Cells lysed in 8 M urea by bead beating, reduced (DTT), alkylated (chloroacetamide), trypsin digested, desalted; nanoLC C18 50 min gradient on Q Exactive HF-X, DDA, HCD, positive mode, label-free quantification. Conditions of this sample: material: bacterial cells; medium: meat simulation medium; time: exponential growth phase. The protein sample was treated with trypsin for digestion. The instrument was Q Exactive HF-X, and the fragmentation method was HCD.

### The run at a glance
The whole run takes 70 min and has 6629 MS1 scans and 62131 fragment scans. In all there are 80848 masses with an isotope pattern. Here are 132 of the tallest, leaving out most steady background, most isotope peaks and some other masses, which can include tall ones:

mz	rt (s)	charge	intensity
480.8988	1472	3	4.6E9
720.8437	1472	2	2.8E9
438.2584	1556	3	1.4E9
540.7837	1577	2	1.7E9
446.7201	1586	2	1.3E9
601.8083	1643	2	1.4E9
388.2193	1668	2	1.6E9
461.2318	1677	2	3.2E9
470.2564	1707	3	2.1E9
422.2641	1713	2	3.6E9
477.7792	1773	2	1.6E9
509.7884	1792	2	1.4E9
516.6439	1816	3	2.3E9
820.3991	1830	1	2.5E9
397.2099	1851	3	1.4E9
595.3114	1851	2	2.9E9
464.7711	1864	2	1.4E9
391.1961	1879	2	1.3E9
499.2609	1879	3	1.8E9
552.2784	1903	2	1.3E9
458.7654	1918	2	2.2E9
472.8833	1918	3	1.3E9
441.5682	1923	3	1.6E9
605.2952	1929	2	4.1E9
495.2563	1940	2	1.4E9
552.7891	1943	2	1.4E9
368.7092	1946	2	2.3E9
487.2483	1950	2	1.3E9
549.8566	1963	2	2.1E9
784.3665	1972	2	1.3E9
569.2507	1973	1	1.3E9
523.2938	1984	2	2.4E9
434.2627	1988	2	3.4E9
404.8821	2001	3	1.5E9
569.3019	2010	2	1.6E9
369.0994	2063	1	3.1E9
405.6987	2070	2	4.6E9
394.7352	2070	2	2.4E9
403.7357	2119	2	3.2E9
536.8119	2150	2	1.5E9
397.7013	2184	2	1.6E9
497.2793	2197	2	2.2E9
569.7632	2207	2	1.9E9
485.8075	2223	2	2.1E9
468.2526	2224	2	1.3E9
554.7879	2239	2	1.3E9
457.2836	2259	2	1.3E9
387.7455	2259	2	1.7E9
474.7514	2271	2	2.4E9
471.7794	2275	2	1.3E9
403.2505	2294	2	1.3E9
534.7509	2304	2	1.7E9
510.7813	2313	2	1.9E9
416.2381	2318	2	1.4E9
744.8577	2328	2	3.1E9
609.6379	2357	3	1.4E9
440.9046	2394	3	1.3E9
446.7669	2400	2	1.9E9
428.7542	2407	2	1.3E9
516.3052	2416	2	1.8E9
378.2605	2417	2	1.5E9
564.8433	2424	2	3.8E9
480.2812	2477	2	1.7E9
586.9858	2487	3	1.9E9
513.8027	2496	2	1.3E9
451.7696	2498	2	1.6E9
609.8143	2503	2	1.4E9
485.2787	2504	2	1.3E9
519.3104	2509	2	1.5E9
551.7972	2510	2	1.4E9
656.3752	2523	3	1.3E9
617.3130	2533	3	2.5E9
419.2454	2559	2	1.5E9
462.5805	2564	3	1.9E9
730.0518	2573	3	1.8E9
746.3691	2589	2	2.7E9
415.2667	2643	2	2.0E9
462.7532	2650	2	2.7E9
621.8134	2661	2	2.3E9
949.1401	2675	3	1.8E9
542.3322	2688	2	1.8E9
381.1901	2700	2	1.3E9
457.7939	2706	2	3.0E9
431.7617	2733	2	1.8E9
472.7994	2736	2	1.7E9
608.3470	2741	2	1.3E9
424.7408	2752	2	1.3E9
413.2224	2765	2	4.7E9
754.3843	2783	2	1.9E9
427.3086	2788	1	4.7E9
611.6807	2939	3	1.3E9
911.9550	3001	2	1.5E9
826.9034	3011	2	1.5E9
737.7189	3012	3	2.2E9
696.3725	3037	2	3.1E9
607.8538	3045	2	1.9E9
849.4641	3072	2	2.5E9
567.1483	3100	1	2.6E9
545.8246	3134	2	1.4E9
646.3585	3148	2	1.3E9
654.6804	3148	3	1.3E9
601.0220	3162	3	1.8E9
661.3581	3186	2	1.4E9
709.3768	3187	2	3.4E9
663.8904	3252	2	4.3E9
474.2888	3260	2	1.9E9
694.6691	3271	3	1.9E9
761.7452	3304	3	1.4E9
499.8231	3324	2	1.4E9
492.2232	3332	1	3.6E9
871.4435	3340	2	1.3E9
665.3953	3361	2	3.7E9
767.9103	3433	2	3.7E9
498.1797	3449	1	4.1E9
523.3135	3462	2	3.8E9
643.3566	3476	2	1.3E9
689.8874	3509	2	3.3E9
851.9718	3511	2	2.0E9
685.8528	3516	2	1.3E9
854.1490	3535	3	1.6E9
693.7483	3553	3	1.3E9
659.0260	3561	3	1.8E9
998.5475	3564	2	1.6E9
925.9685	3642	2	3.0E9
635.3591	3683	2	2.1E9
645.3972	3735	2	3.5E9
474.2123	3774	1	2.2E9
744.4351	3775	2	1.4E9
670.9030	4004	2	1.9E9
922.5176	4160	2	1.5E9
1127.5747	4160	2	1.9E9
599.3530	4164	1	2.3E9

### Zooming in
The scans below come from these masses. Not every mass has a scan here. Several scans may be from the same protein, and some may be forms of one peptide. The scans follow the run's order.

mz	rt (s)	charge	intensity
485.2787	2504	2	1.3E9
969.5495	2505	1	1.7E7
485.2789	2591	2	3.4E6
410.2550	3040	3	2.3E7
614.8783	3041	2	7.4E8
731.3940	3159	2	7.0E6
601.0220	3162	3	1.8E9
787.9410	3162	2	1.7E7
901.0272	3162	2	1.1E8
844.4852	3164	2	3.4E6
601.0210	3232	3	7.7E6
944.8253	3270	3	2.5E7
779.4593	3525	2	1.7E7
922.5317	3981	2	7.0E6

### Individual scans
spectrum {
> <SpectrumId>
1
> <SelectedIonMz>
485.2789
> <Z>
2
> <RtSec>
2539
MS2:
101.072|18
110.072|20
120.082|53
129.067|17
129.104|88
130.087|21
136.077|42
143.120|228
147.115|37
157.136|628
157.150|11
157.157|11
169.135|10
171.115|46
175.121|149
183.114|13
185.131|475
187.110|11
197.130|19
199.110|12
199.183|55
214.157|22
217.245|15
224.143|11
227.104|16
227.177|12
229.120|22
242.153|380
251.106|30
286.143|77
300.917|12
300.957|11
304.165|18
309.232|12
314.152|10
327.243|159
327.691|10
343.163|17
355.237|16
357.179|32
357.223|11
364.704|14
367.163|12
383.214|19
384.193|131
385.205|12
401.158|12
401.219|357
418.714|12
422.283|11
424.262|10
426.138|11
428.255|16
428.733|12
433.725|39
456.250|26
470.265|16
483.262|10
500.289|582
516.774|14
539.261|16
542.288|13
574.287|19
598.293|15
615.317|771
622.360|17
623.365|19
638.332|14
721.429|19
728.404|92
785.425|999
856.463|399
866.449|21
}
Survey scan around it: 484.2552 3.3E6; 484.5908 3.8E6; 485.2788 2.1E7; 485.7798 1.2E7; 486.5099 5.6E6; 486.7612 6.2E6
Best match: LAGIDVPER
Confidence: very strong
Ion assignments:
y1: 175.121
y2: 304.165
y3: 401.219
y4: 500.289
y5: 615.317
y6: 728.404
y6^2: 364.704
y7: 785.425
y8: 856.463
y8^2: 428.733
b2: 185.131
b3: 242.153
b4: 355.237
b5: 470.265
y3-NH3: 384.193
y4-NH3: 483.262
y5-NH3: 598.293
b3-H2O: 224.143
a2: 157.136
a3: 214.157
a4: 327.243
AG-CO internal: 101.072
AG internal: 129.067
GI-CO internal: 143.120
VP-CO internal: 169.135
GI internal: 171.115
VP internal: 197.130
PE-CO internal: 199.110
PE internal: 227.104
ID internal: 229.120
GID internal: 286.143
AGID internal: 357.179

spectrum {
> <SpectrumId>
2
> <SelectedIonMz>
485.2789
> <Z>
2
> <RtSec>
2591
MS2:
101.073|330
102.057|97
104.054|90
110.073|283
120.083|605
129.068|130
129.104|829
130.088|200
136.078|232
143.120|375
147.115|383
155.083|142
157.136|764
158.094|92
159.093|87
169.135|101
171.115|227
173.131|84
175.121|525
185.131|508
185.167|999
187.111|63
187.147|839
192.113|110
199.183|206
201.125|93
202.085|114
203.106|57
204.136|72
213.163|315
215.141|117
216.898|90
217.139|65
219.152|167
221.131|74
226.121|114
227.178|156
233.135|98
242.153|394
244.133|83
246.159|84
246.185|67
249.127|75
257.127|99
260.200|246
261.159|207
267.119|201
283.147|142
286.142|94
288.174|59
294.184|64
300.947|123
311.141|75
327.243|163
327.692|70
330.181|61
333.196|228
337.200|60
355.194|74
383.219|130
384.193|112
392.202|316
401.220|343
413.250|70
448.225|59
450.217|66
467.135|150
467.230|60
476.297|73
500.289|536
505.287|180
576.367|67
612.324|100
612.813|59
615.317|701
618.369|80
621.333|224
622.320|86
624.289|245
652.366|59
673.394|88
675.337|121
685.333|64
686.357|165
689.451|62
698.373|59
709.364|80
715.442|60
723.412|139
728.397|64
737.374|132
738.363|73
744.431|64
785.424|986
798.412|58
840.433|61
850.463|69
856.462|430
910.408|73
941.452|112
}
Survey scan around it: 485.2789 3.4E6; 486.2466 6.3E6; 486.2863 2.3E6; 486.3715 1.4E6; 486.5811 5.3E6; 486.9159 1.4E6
Same precursor as scan 1. Recurring here: that scan's b3, y1, y3, y4, y5, y6, y7 and y8.
Best match: LAGIDVPER
Confidence: very strong
Ion assignments:
y1: 175.121
y3: 401.220
y4: 500.289
y5: 615.317
y6: 728.397
y7: 785.424
y8: 856.462
b2: 185.131
b3: 242.153
y1-NH3: 158.094
y3-NH3: 384.193
a2: 157.136
GID internal: 286.142
imm. E: 102.057

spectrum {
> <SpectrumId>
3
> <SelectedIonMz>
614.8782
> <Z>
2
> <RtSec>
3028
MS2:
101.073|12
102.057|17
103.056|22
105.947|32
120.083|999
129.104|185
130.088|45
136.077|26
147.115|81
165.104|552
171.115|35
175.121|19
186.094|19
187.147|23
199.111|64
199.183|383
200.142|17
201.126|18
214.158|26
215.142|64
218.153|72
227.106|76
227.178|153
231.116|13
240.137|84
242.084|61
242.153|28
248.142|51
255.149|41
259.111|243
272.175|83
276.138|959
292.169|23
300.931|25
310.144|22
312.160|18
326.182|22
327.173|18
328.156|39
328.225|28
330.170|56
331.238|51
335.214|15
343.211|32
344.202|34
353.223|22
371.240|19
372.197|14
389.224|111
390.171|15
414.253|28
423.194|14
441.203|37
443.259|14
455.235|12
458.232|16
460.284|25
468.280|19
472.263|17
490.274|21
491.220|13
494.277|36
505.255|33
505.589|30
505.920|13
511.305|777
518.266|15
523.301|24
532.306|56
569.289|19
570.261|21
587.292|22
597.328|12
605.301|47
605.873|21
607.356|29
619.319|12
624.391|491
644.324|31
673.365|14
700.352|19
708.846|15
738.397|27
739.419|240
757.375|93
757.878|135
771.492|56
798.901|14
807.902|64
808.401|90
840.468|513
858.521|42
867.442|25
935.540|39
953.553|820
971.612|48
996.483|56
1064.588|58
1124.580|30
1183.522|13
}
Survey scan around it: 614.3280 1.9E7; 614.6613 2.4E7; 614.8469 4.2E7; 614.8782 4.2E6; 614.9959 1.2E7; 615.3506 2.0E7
Best match: EKLSPVLAMIK
Confidence: strong
Ion assignments:
y1: 147.115
y7: 771.492
y8: 858.521
y9: 971.612
y1-H2O: 129.104
y1-NH3: 130.088
b2-H2O: 240.137
b3-H2O: 353.223
a1: 102.057
p-H2O^2: 605.873

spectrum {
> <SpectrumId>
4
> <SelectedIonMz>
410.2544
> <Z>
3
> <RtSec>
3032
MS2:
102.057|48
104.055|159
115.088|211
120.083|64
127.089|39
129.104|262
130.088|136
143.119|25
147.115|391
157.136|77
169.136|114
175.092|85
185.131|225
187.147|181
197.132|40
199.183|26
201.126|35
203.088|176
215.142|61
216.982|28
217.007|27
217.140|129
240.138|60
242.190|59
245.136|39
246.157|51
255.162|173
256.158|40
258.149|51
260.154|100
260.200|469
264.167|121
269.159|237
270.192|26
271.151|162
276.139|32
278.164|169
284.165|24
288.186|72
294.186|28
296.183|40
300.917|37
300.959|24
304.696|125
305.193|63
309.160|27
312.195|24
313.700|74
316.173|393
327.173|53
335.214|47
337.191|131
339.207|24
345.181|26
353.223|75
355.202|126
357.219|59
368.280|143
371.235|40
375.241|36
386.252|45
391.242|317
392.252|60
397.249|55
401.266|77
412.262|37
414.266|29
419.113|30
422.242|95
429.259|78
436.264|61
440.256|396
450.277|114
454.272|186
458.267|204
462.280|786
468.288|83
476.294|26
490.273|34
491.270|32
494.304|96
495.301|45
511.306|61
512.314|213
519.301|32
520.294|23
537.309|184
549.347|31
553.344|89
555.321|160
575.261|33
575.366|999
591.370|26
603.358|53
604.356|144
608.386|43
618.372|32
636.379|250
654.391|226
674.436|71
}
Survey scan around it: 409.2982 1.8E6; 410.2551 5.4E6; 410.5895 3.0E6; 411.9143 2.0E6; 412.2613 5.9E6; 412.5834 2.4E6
Best match: EKLSPVLAMIK
Confidence: very strong
Ion assignments:
y1: 147.115
y2: 260.200
y3: 391.242
y4: 462.280
y5: 575.366
y5^2: 288.186
y6: 674.436
y7^2: 386.252
b2: 258.149
b3: 371.235
b4: 458.267
b5: 555.321
b5^2: 278.164
b6: 654.391
y1-H2O: 129.104
y1-NH3: 130.088
y2-H2O: 242.190
b2-H2O: 240.138
b3-H2O: 353.223
b4-H2O: 440.256
b5-H2O: 537.309
b5-H2O^2: 269.159
b6-H2O: 636.379
a1: 102.057
LA-CO internal: 157.136
PV-CO internal: 169.136
AM-CO internal: 175.092
LA internal: 185.131
PV internal: 197.132
LS internal: 201.126
AM internal: 203.088
MI-CO internal: 217.140
MI internal: 245.136
SPV internal: 284.165
LAM internal: 316.173
LSPV internal: 397.249
LAMI internal: 429.259
imm. M: 104.055

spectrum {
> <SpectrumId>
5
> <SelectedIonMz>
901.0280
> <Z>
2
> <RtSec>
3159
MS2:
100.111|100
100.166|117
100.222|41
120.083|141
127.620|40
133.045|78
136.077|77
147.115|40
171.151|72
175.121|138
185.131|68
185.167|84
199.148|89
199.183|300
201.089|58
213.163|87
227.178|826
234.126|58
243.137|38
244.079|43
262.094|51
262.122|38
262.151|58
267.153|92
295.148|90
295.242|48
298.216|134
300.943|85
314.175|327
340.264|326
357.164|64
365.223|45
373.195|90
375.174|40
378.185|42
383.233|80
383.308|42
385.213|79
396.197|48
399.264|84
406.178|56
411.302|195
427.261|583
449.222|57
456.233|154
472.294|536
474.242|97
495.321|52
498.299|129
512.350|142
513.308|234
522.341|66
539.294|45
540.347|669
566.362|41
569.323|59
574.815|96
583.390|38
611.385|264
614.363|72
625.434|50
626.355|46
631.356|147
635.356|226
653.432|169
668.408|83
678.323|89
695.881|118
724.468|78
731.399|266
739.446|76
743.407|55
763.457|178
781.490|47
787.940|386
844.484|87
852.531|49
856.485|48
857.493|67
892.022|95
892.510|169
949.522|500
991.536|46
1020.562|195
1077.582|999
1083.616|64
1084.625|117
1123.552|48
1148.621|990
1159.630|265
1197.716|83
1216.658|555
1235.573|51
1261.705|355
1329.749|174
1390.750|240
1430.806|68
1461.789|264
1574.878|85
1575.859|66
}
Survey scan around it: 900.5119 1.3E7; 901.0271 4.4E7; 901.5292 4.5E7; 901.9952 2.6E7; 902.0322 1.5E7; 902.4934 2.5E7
Best match: ILIAEIAGAGEKYPLSR
Confidence: very strong
Ion assignments:
y1: 175.121
y4: 472.294
y5: 635.356
y6: 763.457
y8: 949.522
y9: 1020.562
y10: 1077.582
y10^2: 539.294
y11: 1148.621
y11^2: 574.815
y12: 1261.705
y12^2: 631.356
y13: 1390.750
y13^2: 695.881
y14: 1461.789
y14^2: 731.399
y15: 1574.878
y15^2: 787.940
y16^2: 844.484
b2: 227.178
b3: 340.264
b4: 411.302
b5: 540.347
b6: 653.432
b7: 724.468
b8: 781.490
b9: 852.531
b13: 1329.749
b5-H2O: 522.341
a2: 199.183
a4: 383.308
a5: 512.350
a6: 625.434
p-H2O^2: 892.022
p-NH3^2: 892.510
IA internal: 185.131
AE internal: 201.089
EI internal: 243.137
LIA internal: 298.216
IAE internal: 314.175
AEIA internal: 385.213
LIAE internal: 427.261
imm. Y: 136.077
Probable co-eluting peptide: VVYNQINLLETPPTAK, 2+, precursor 900.51. Ions: y1 147.115, b2 199.148, y5 513.308, y6 614.363, y7 743.407, y8 856.485, y10 1083.616

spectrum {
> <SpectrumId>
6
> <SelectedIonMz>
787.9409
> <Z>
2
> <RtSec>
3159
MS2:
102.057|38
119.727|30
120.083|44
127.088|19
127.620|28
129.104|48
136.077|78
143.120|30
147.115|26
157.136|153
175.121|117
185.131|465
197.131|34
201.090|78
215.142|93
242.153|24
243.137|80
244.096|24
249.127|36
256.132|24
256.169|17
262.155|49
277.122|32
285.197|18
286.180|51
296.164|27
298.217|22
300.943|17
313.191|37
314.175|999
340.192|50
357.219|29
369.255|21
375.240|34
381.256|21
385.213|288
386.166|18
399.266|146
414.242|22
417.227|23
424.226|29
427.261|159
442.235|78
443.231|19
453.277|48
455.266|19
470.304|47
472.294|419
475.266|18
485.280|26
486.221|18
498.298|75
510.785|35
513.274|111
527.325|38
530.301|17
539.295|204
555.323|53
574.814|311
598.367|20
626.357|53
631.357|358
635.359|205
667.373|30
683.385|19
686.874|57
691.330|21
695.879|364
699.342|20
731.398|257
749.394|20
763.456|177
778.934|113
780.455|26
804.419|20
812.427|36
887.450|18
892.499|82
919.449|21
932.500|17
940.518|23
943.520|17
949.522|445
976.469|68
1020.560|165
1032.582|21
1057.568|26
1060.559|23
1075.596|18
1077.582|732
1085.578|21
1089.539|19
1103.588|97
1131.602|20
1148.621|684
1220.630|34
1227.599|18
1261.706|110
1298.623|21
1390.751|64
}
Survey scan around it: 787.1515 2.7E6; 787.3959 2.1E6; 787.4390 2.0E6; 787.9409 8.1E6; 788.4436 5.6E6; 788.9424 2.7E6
Relative to scan 5, this peptide measures about 226.17 Da lighter. The two peak together, so the shorter may have broken off the longer in the ion source. Shared peaks include scan 5's y10^2, y11, y11^2, y12, y12^2, y13, y13^2 and y14^2. Moved by the same mass: that scan's b4 to 185.131 (b2 here), b5 to 314.175 (b3 here), b6 to 427.261 (b4 here), b7 to 498.298 (b5 here), b8 to 555.323 (b6 here).
Best match: IAEIAGAGEKYPLSR
Confidence: very strong
Ion assignments:
y1: 175.121
y2: 262.155
y3: 375.240
y4: 472.294
y5: 635.359
y6: 763.456
y7: 892.499
y8: 949.522
y8^2: 475.266
y9: 1020.560
y9^2: 510.785
y10: 1077.582
y10^2: 539.295
y11: 1148.621
y11^2: 574.814
y12: 1261.706
y12^2: 631.357
y13: 1390.751
y13^2: 695.879
y14^2: 731.398
b2: 185.131
b3: 314.175
b4: 427.261
b5: 498.298
b6: 555.323
b7: 626.357
b8: 683.385
b9: 812.427
b10: 940.518
b11: 1103.588
y4-NH3: 455.266
y8-NH3: 932.500
y10-NH3: 1060.559
y11-NH3: 1131.602
y13-H2O^2: 686.874
b3-H2O: 296.164
b11-H2O: 1085.578
a2: 157.136
a3: 286.180
a4: 399.266
a5: 470.304
a6: 527.325
a7: 598.367
a11: 1075.596
p-H2O^2: 778.934
AE internal: 201.090
EI-CO internal: 215.142
IAG internal: 242.153
EI internal: 243.137
IAGA internal: 313.191
AEIA internal: 385.213
imm. E: 102.057
imm. Y: 136.077

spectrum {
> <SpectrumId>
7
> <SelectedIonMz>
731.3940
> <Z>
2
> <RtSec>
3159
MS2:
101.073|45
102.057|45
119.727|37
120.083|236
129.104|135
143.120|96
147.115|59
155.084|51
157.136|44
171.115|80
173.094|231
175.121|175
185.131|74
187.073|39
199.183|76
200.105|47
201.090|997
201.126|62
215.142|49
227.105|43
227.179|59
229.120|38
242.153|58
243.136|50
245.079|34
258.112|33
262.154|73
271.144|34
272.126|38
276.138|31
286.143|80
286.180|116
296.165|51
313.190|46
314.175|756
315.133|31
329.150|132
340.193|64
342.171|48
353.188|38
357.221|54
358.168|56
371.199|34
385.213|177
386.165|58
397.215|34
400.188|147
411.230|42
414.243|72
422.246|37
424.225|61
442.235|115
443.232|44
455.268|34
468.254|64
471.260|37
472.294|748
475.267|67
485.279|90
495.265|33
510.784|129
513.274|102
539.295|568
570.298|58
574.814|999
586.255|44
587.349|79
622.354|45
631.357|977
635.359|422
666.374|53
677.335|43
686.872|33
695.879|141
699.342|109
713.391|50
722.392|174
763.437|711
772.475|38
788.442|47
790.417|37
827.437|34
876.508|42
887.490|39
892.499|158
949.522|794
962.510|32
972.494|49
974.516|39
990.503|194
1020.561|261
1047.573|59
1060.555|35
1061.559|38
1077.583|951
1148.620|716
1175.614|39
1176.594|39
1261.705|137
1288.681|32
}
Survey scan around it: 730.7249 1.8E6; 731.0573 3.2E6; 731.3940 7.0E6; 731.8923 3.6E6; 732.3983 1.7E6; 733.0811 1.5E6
Relative to scan 6, this peptide measures about 113.09 Da lighter. Shared peaks include that scan's y9^2, y10, y10^2, y11, y11^2, y12, y12^2 and y13^2. Moved by the same mass: that scan's b4 to 314.175 (b3 here), b5 to 385.213 (b4 here), b6 to 442.235 (b5 here), b7 to 513.274 (b6 here), b8 to 570.298 (b7 here).
Best match: AEIAGAGEKYPLSR
Confidence: very strong
Ion assignments:
y1: 175.121
y2: 262.154
y4: 472.294
y5: 635.359
y7: 892.499
y8: 949.522
y8^2: 475.267
y9: 1020.561
y9^2: 510.784
y10: 1077.583
y10^2: 539.295
y11: 1148.620
y11^2: 574.814
y12: 1261.705
y12^2: 631.357
y13^2: 695.879
b2: 201.090
b3: 314.175
b4: 385.213
b5: 442.235
b6: 513.274
b7: 570.298
b8: 699.342
b9: 827.437
b10: 990.503
y4-NH3: 455.268
y10-NH3: 1060.555
y12-H2O^2: 622.354
y13-H2O^2: 686.872
b3-H2O: 296.165
b5-H2O: 424.225
b6-H2O: 495.265
b10-H2O: 972.494
a2: 173.094
a3: 286.180
a4: 357.221
a5: 414.243
a6: 485.279
a10: 962.510
p-H2O^2: 722.392
IA-CO internal: 157.136
IA internal: 185.131
GE internal: 187.073
AGA internal: 200.105
LS internal: 201.126
EI-CO internal: 215.142
IAG internal: 242.153
EI internal: 243.136
AGE internal: 258.112
IAGA internal: 313.190
GAGE internal: 315.133
EIAG internal: 371.199
imm. E: 102.057
y10-NH3 iso1: 1061.559

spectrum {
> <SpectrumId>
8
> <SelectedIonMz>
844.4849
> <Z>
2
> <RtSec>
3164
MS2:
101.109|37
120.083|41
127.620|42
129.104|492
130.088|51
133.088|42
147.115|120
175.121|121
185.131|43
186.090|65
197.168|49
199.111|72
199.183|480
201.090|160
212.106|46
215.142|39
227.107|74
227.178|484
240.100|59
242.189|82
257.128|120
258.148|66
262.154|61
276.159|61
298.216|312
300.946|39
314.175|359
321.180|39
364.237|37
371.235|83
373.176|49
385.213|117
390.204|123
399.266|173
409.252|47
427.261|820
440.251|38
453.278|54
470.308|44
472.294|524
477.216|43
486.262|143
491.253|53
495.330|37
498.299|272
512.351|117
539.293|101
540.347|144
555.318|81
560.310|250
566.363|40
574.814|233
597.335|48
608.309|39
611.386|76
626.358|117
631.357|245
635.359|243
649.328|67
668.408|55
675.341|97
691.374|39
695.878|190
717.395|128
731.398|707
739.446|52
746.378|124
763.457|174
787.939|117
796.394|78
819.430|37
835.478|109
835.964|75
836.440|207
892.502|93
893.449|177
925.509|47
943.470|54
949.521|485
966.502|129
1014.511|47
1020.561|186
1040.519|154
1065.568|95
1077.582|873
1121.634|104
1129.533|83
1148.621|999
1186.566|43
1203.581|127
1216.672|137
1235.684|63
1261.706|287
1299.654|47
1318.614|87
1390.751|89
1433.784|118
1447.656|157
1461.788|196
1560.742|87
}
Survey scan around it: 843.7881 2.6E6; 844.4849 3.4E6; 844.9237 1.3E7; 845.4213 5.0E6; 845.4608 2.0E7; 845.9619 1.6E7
Compared with scan 5, the neutral mass is about 113.09 Da lighter. The two peak together, so the shorter may have broken off the longer in the ion source. Recurring here: scan 5's y11^2, y12, y12^2, y13, y13^2, y14, y14^2 and y15^2. Shifted by that mass: scan 5's b4 to 298.216 (b3 here), b5 to 427.261 (b4 here), b6 to 540.347 (b5 here), b7 to 611.386 (b6 here), b8 to 668.408 (b7 here).
Best match: LIAEIAGAGEKYPLSR
Confidence: very strong
Ion assignments:
y1: 175.121
y2: 262.154
y4: 472.294
y5: 635.359
y6: 763.457
y7: 892.502
y8: 949.521
y9: 1020.561
y10: 1077.582
y10^2: 539.293
y11: 1148.621
y11^2: 574.814
y12: 1261.706
y12^2: 631.357
y13: 1390.751
y13^2: 695.878
y14: 1461.788
y14^2: 731.398
y15^2: 787.939
b2: 227.178
b3: 298.216
b4: 427.261
b5: 540.347
b6: 611.386
b7: 668.408
b8: 739.446
b10: 925.509
b12: 1216.672
b4-H2O: 409.252
a2: 199.183
a4: 399.266
a5: 512.351
p-H2O^2: 835.478
p-NH3^2: 835.964
IA internal: 185.131
GAG internal: 186.090
AE internal: 201.090
AGAG internal: 257.128
EK internal: 258.148
IAE internal: 314.175
AEIA internal: 385.213
imm. K: 101.109

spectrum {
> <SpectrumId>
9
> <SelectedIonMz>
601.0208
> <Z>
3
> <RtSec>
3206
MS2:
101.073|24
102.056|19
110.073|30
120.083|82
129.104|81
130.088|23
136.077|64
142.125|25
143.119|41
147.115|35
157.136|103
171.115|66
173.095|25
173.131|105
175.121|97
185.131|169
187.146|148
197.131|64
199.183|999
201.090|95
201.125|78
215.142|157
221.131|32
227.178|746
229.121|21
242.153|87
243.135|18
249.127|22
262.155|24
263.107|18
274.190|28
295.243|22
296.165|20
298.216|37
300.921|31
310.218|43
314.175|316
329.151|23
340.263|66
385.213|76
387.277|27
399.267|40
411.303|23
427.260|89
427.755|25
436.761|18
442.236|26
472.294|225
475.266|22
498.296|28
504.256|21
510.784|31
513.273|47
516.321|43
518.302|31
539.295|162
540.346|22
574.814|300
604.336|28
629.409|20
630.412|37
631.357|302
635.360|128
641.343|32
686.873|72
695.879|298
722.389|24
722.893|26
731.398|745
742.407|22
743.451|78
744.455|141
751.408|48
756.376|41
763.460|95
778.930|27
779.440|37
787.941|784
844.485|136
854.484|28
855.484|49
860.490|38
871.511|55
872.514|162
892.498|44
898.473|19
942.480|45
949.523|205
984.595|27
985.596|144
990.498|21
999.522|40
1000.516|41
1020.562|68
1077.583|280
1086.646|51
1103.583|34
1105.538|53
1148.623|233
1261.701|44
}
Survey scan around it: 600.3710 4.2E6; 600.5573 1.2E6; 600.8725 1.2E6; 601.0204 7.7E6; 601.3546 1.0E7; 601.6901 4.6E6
Same neutral mass as scan 5, at another charge. Shared peaks include scan 5's y11, y11^2, y12, y12^2, y13^2, y14^2, y15^2 and y16^2.
Best match: ILIAEIAGAGEKYPLSR
Confidence: very strong
Ion assignments:
y1: 175.121
y2: 262.155
y4: 472.294
y5: 635.360
y6: 763.460
y7: 892.498
y8: 949.523
y8^2: 475.266
y9: 1020.562
y9^2: 510.784
y10: 1077.583
y10^2: 539.295
y11: 1148.623
y11^2: 574.814
y12: 1261.701
y12^2: 631.357
y13^2: 695.879
y14^2: 731.398
y15^2: 787.941
y16^2: 844.485
b2: 227.178
b3: 340.263
b4: 411.303
b5: 540.346
y13-H2O^2: 686.873
y14-H2O^2: 722.389
y15-H2O^2: 778.930
a2: 199.183
IA-CO internal: 157.136
AE-CO internal: 173.095
LS-CO internal: 173.131
IA internal: 185.131
AE internal: 201.090
LS internal: 201.125
IAG internal: 242.153
IAE-H2O internal: 296.165
LIA internal: 298.216
IAE internal: 314.175
AEIA internal: 385.213
LIAE internal: 427.260
imm. E: 102.056
imm. Y: 136.077
y14-H2O^2 iso1: 722.893

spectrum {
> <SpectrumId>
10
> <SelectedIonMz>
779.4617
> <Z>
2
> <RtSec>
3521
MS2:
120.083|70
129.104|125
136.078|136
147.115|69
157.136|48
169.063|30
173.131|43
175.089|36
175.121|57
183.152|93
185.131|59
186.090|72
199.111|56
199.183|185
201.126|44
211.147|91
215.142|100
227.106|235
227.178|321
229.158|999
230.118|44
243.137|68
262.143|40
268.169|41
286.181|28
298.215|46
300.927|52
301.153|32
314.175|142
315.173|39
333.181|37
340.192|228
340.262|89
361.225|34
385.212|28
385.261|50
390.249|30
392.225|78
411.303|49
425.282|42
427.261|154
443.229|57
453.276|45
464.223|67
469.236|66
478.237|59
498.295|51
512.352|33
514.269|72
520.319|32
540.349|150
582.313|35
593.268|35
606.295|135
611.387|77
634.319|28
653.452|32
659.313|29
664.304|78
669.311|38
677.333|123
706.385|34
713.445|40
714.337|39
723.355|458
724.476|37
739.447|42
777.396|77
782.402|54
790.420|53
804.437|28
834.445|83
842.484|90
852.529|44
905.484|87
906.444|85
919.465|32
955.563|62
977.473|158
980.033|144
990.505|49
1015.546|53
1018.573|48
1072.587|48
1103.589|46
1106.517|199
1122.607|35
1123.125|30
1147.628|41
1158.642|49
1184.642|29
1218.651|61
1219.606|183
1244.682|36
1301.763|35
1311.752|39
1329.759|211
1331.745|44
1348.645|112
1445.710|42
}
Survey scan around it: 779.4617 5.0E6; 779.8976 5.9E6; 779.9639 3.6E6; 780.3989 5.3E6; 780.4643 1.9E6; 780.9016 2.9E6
Relative to scan 9, the neutral mass is about 243.13 Da lighter. Recurring here: that scan's b2, b3, b4 and b5. Shifted by that mass: that scan's y4 to 229.158 (y2 here), y5 to 392.225 (y3 here), y6 to 520.319 (y4 here), y8 to 706.385 (y6 here), y10 to 834.445 (y8 here).
Best match: ILIAEIAGAGEKYPL
Confidence: very strong
Ion assignments:
y2: 229.158
y3: 392.225
y4: 520.319
y6: 706.385
y8: 834.445
y9: 905.484
y10: 1018.573
y12: 1218.651
y13: 1331.745
b2: 227.178
b3: 340.262
b4: 411.303
b5: 540.349
b7: 724.476
b9: 852.529
b13: 1329.759
y2-H2O: 211.147
b13-H2O: 1311.752
a2: 199.183
a5: 512.352
a13: 1301.763
GAG internal: 186.090
LIA internal: 298.215
IAE internal: 314.175
GEK internal: 315.173
AEIA internal: 385.212
LIAE internal: 427.261
GEKY internal: 478.237
imm. Y: 136.078

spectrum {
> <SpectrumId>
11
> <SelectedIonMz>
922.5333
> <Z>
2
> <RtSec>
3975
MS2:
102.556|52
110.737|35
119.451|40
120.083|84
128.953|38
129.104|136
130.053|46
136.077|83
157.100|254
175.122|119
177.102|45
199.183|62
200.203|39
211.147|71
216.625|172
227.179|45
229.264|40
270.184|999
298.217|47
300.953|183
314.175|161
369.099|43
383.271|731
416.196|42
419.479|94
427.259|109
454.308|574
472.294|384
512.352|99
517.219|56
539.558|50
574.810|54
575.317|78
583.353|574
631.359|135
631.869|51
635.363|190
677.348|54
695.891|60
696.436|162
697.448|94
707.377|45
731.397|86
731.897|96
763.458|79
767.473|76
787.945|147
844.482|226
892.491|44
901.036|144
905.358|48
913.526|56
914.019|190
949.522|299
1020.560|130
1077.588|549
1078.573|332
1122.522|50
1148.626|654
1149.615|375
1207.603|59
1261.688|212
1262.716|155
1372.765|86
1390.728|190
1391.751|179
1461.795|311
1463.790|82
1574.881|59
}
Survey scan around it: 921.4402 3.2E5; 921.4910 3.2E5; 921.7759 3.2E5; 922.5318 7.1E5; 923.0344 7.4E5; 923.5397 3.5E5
Against scan 5, this peptide measures about 43.01 Da heavier. The peaks in common include that scan's y12^2, y13, y13^2, y14, y14^2, y15, y15^2 and y16^2. Moved by the same mass: scan 5's b2 to 270.184, b3 to 383.271, b4 to 454.308, b5 to 583.353, b6 to 696.436.
Best match: (carb)-ILIAEIAGAGEKYPLSR
Confidence: strong
Ion assignments:
y1: 175.122
y4: 472.294
y5: 635.363
y6: 763.458
y7: 892.491
y8: 949.522
y9: 1020.560
y10: 1077.588
y11: 1148.626
y11^2: 574.810
y12: 1261.688
y12^2: 631.359
y13: 1390.728
y13^2: 695.891
y14: 1461.795
y14^2: 731.397
y15: 1574.881
y15^2: 787.945
y16^2: 844.482
b1: 157.100
b2: 270.184
b3: 383.271
b4: 454.308
b5: 583.353
b6: 696.436
b7: 767.473
b13: 1372.765
a1: 129.104
p-H2O^2: 913.526
p-NH3^2: 914.019
LI-CO internal: 199.183
PL internal: 211.147
LI internal: 227.179
LIA internal: 298.217
IAE internal: 314.175
LIAE internal: 427.259
imm. Y: 136.077
y14^2 iso1: 731.897

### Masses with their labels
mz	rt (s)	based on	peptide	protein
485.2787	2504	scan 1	LAGIDVPER	adhE
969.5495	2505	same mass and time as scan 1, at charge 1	LAGIDVPER	adhE
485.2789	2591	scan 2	LAGIDVPER	adhE
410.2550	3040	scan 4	EKLSPVLAMIK	adhE
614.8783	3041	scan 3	EKLSPVLAMIK	adhE
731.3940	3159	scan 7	AEIAGAGEKYPLSR	adhE
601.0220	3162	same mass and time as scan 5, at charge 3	ILIAEIAGAGEKYPLSR	adhE
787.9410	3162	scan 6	IAEIAGAGEKYPLSR	adhE
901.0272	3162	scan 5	ILIAEIAGAGEKYPLSR	adhE
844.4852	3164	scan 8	LIAEIAGAGEKYPLSR	adhE
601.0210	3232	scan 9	ILIAEIAGAGEKYPLSR	adhE
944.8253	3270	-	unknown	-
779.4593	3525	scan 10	ILIAEIAGAGEKYPL	adhE
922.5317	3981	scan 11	(carb)-ILIAEIAGAGEKYPLSR	adhE

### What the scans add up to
- Scans 1, 2, 3, 4, 5, 6, 7, 8, 9, 10 and 11: 7 peptides of Aldehyde-alcohol dehydrogenase (adhE, A0AAW9JXB7). These scans cover residues 322-330 and 333-360 of its 869 residues.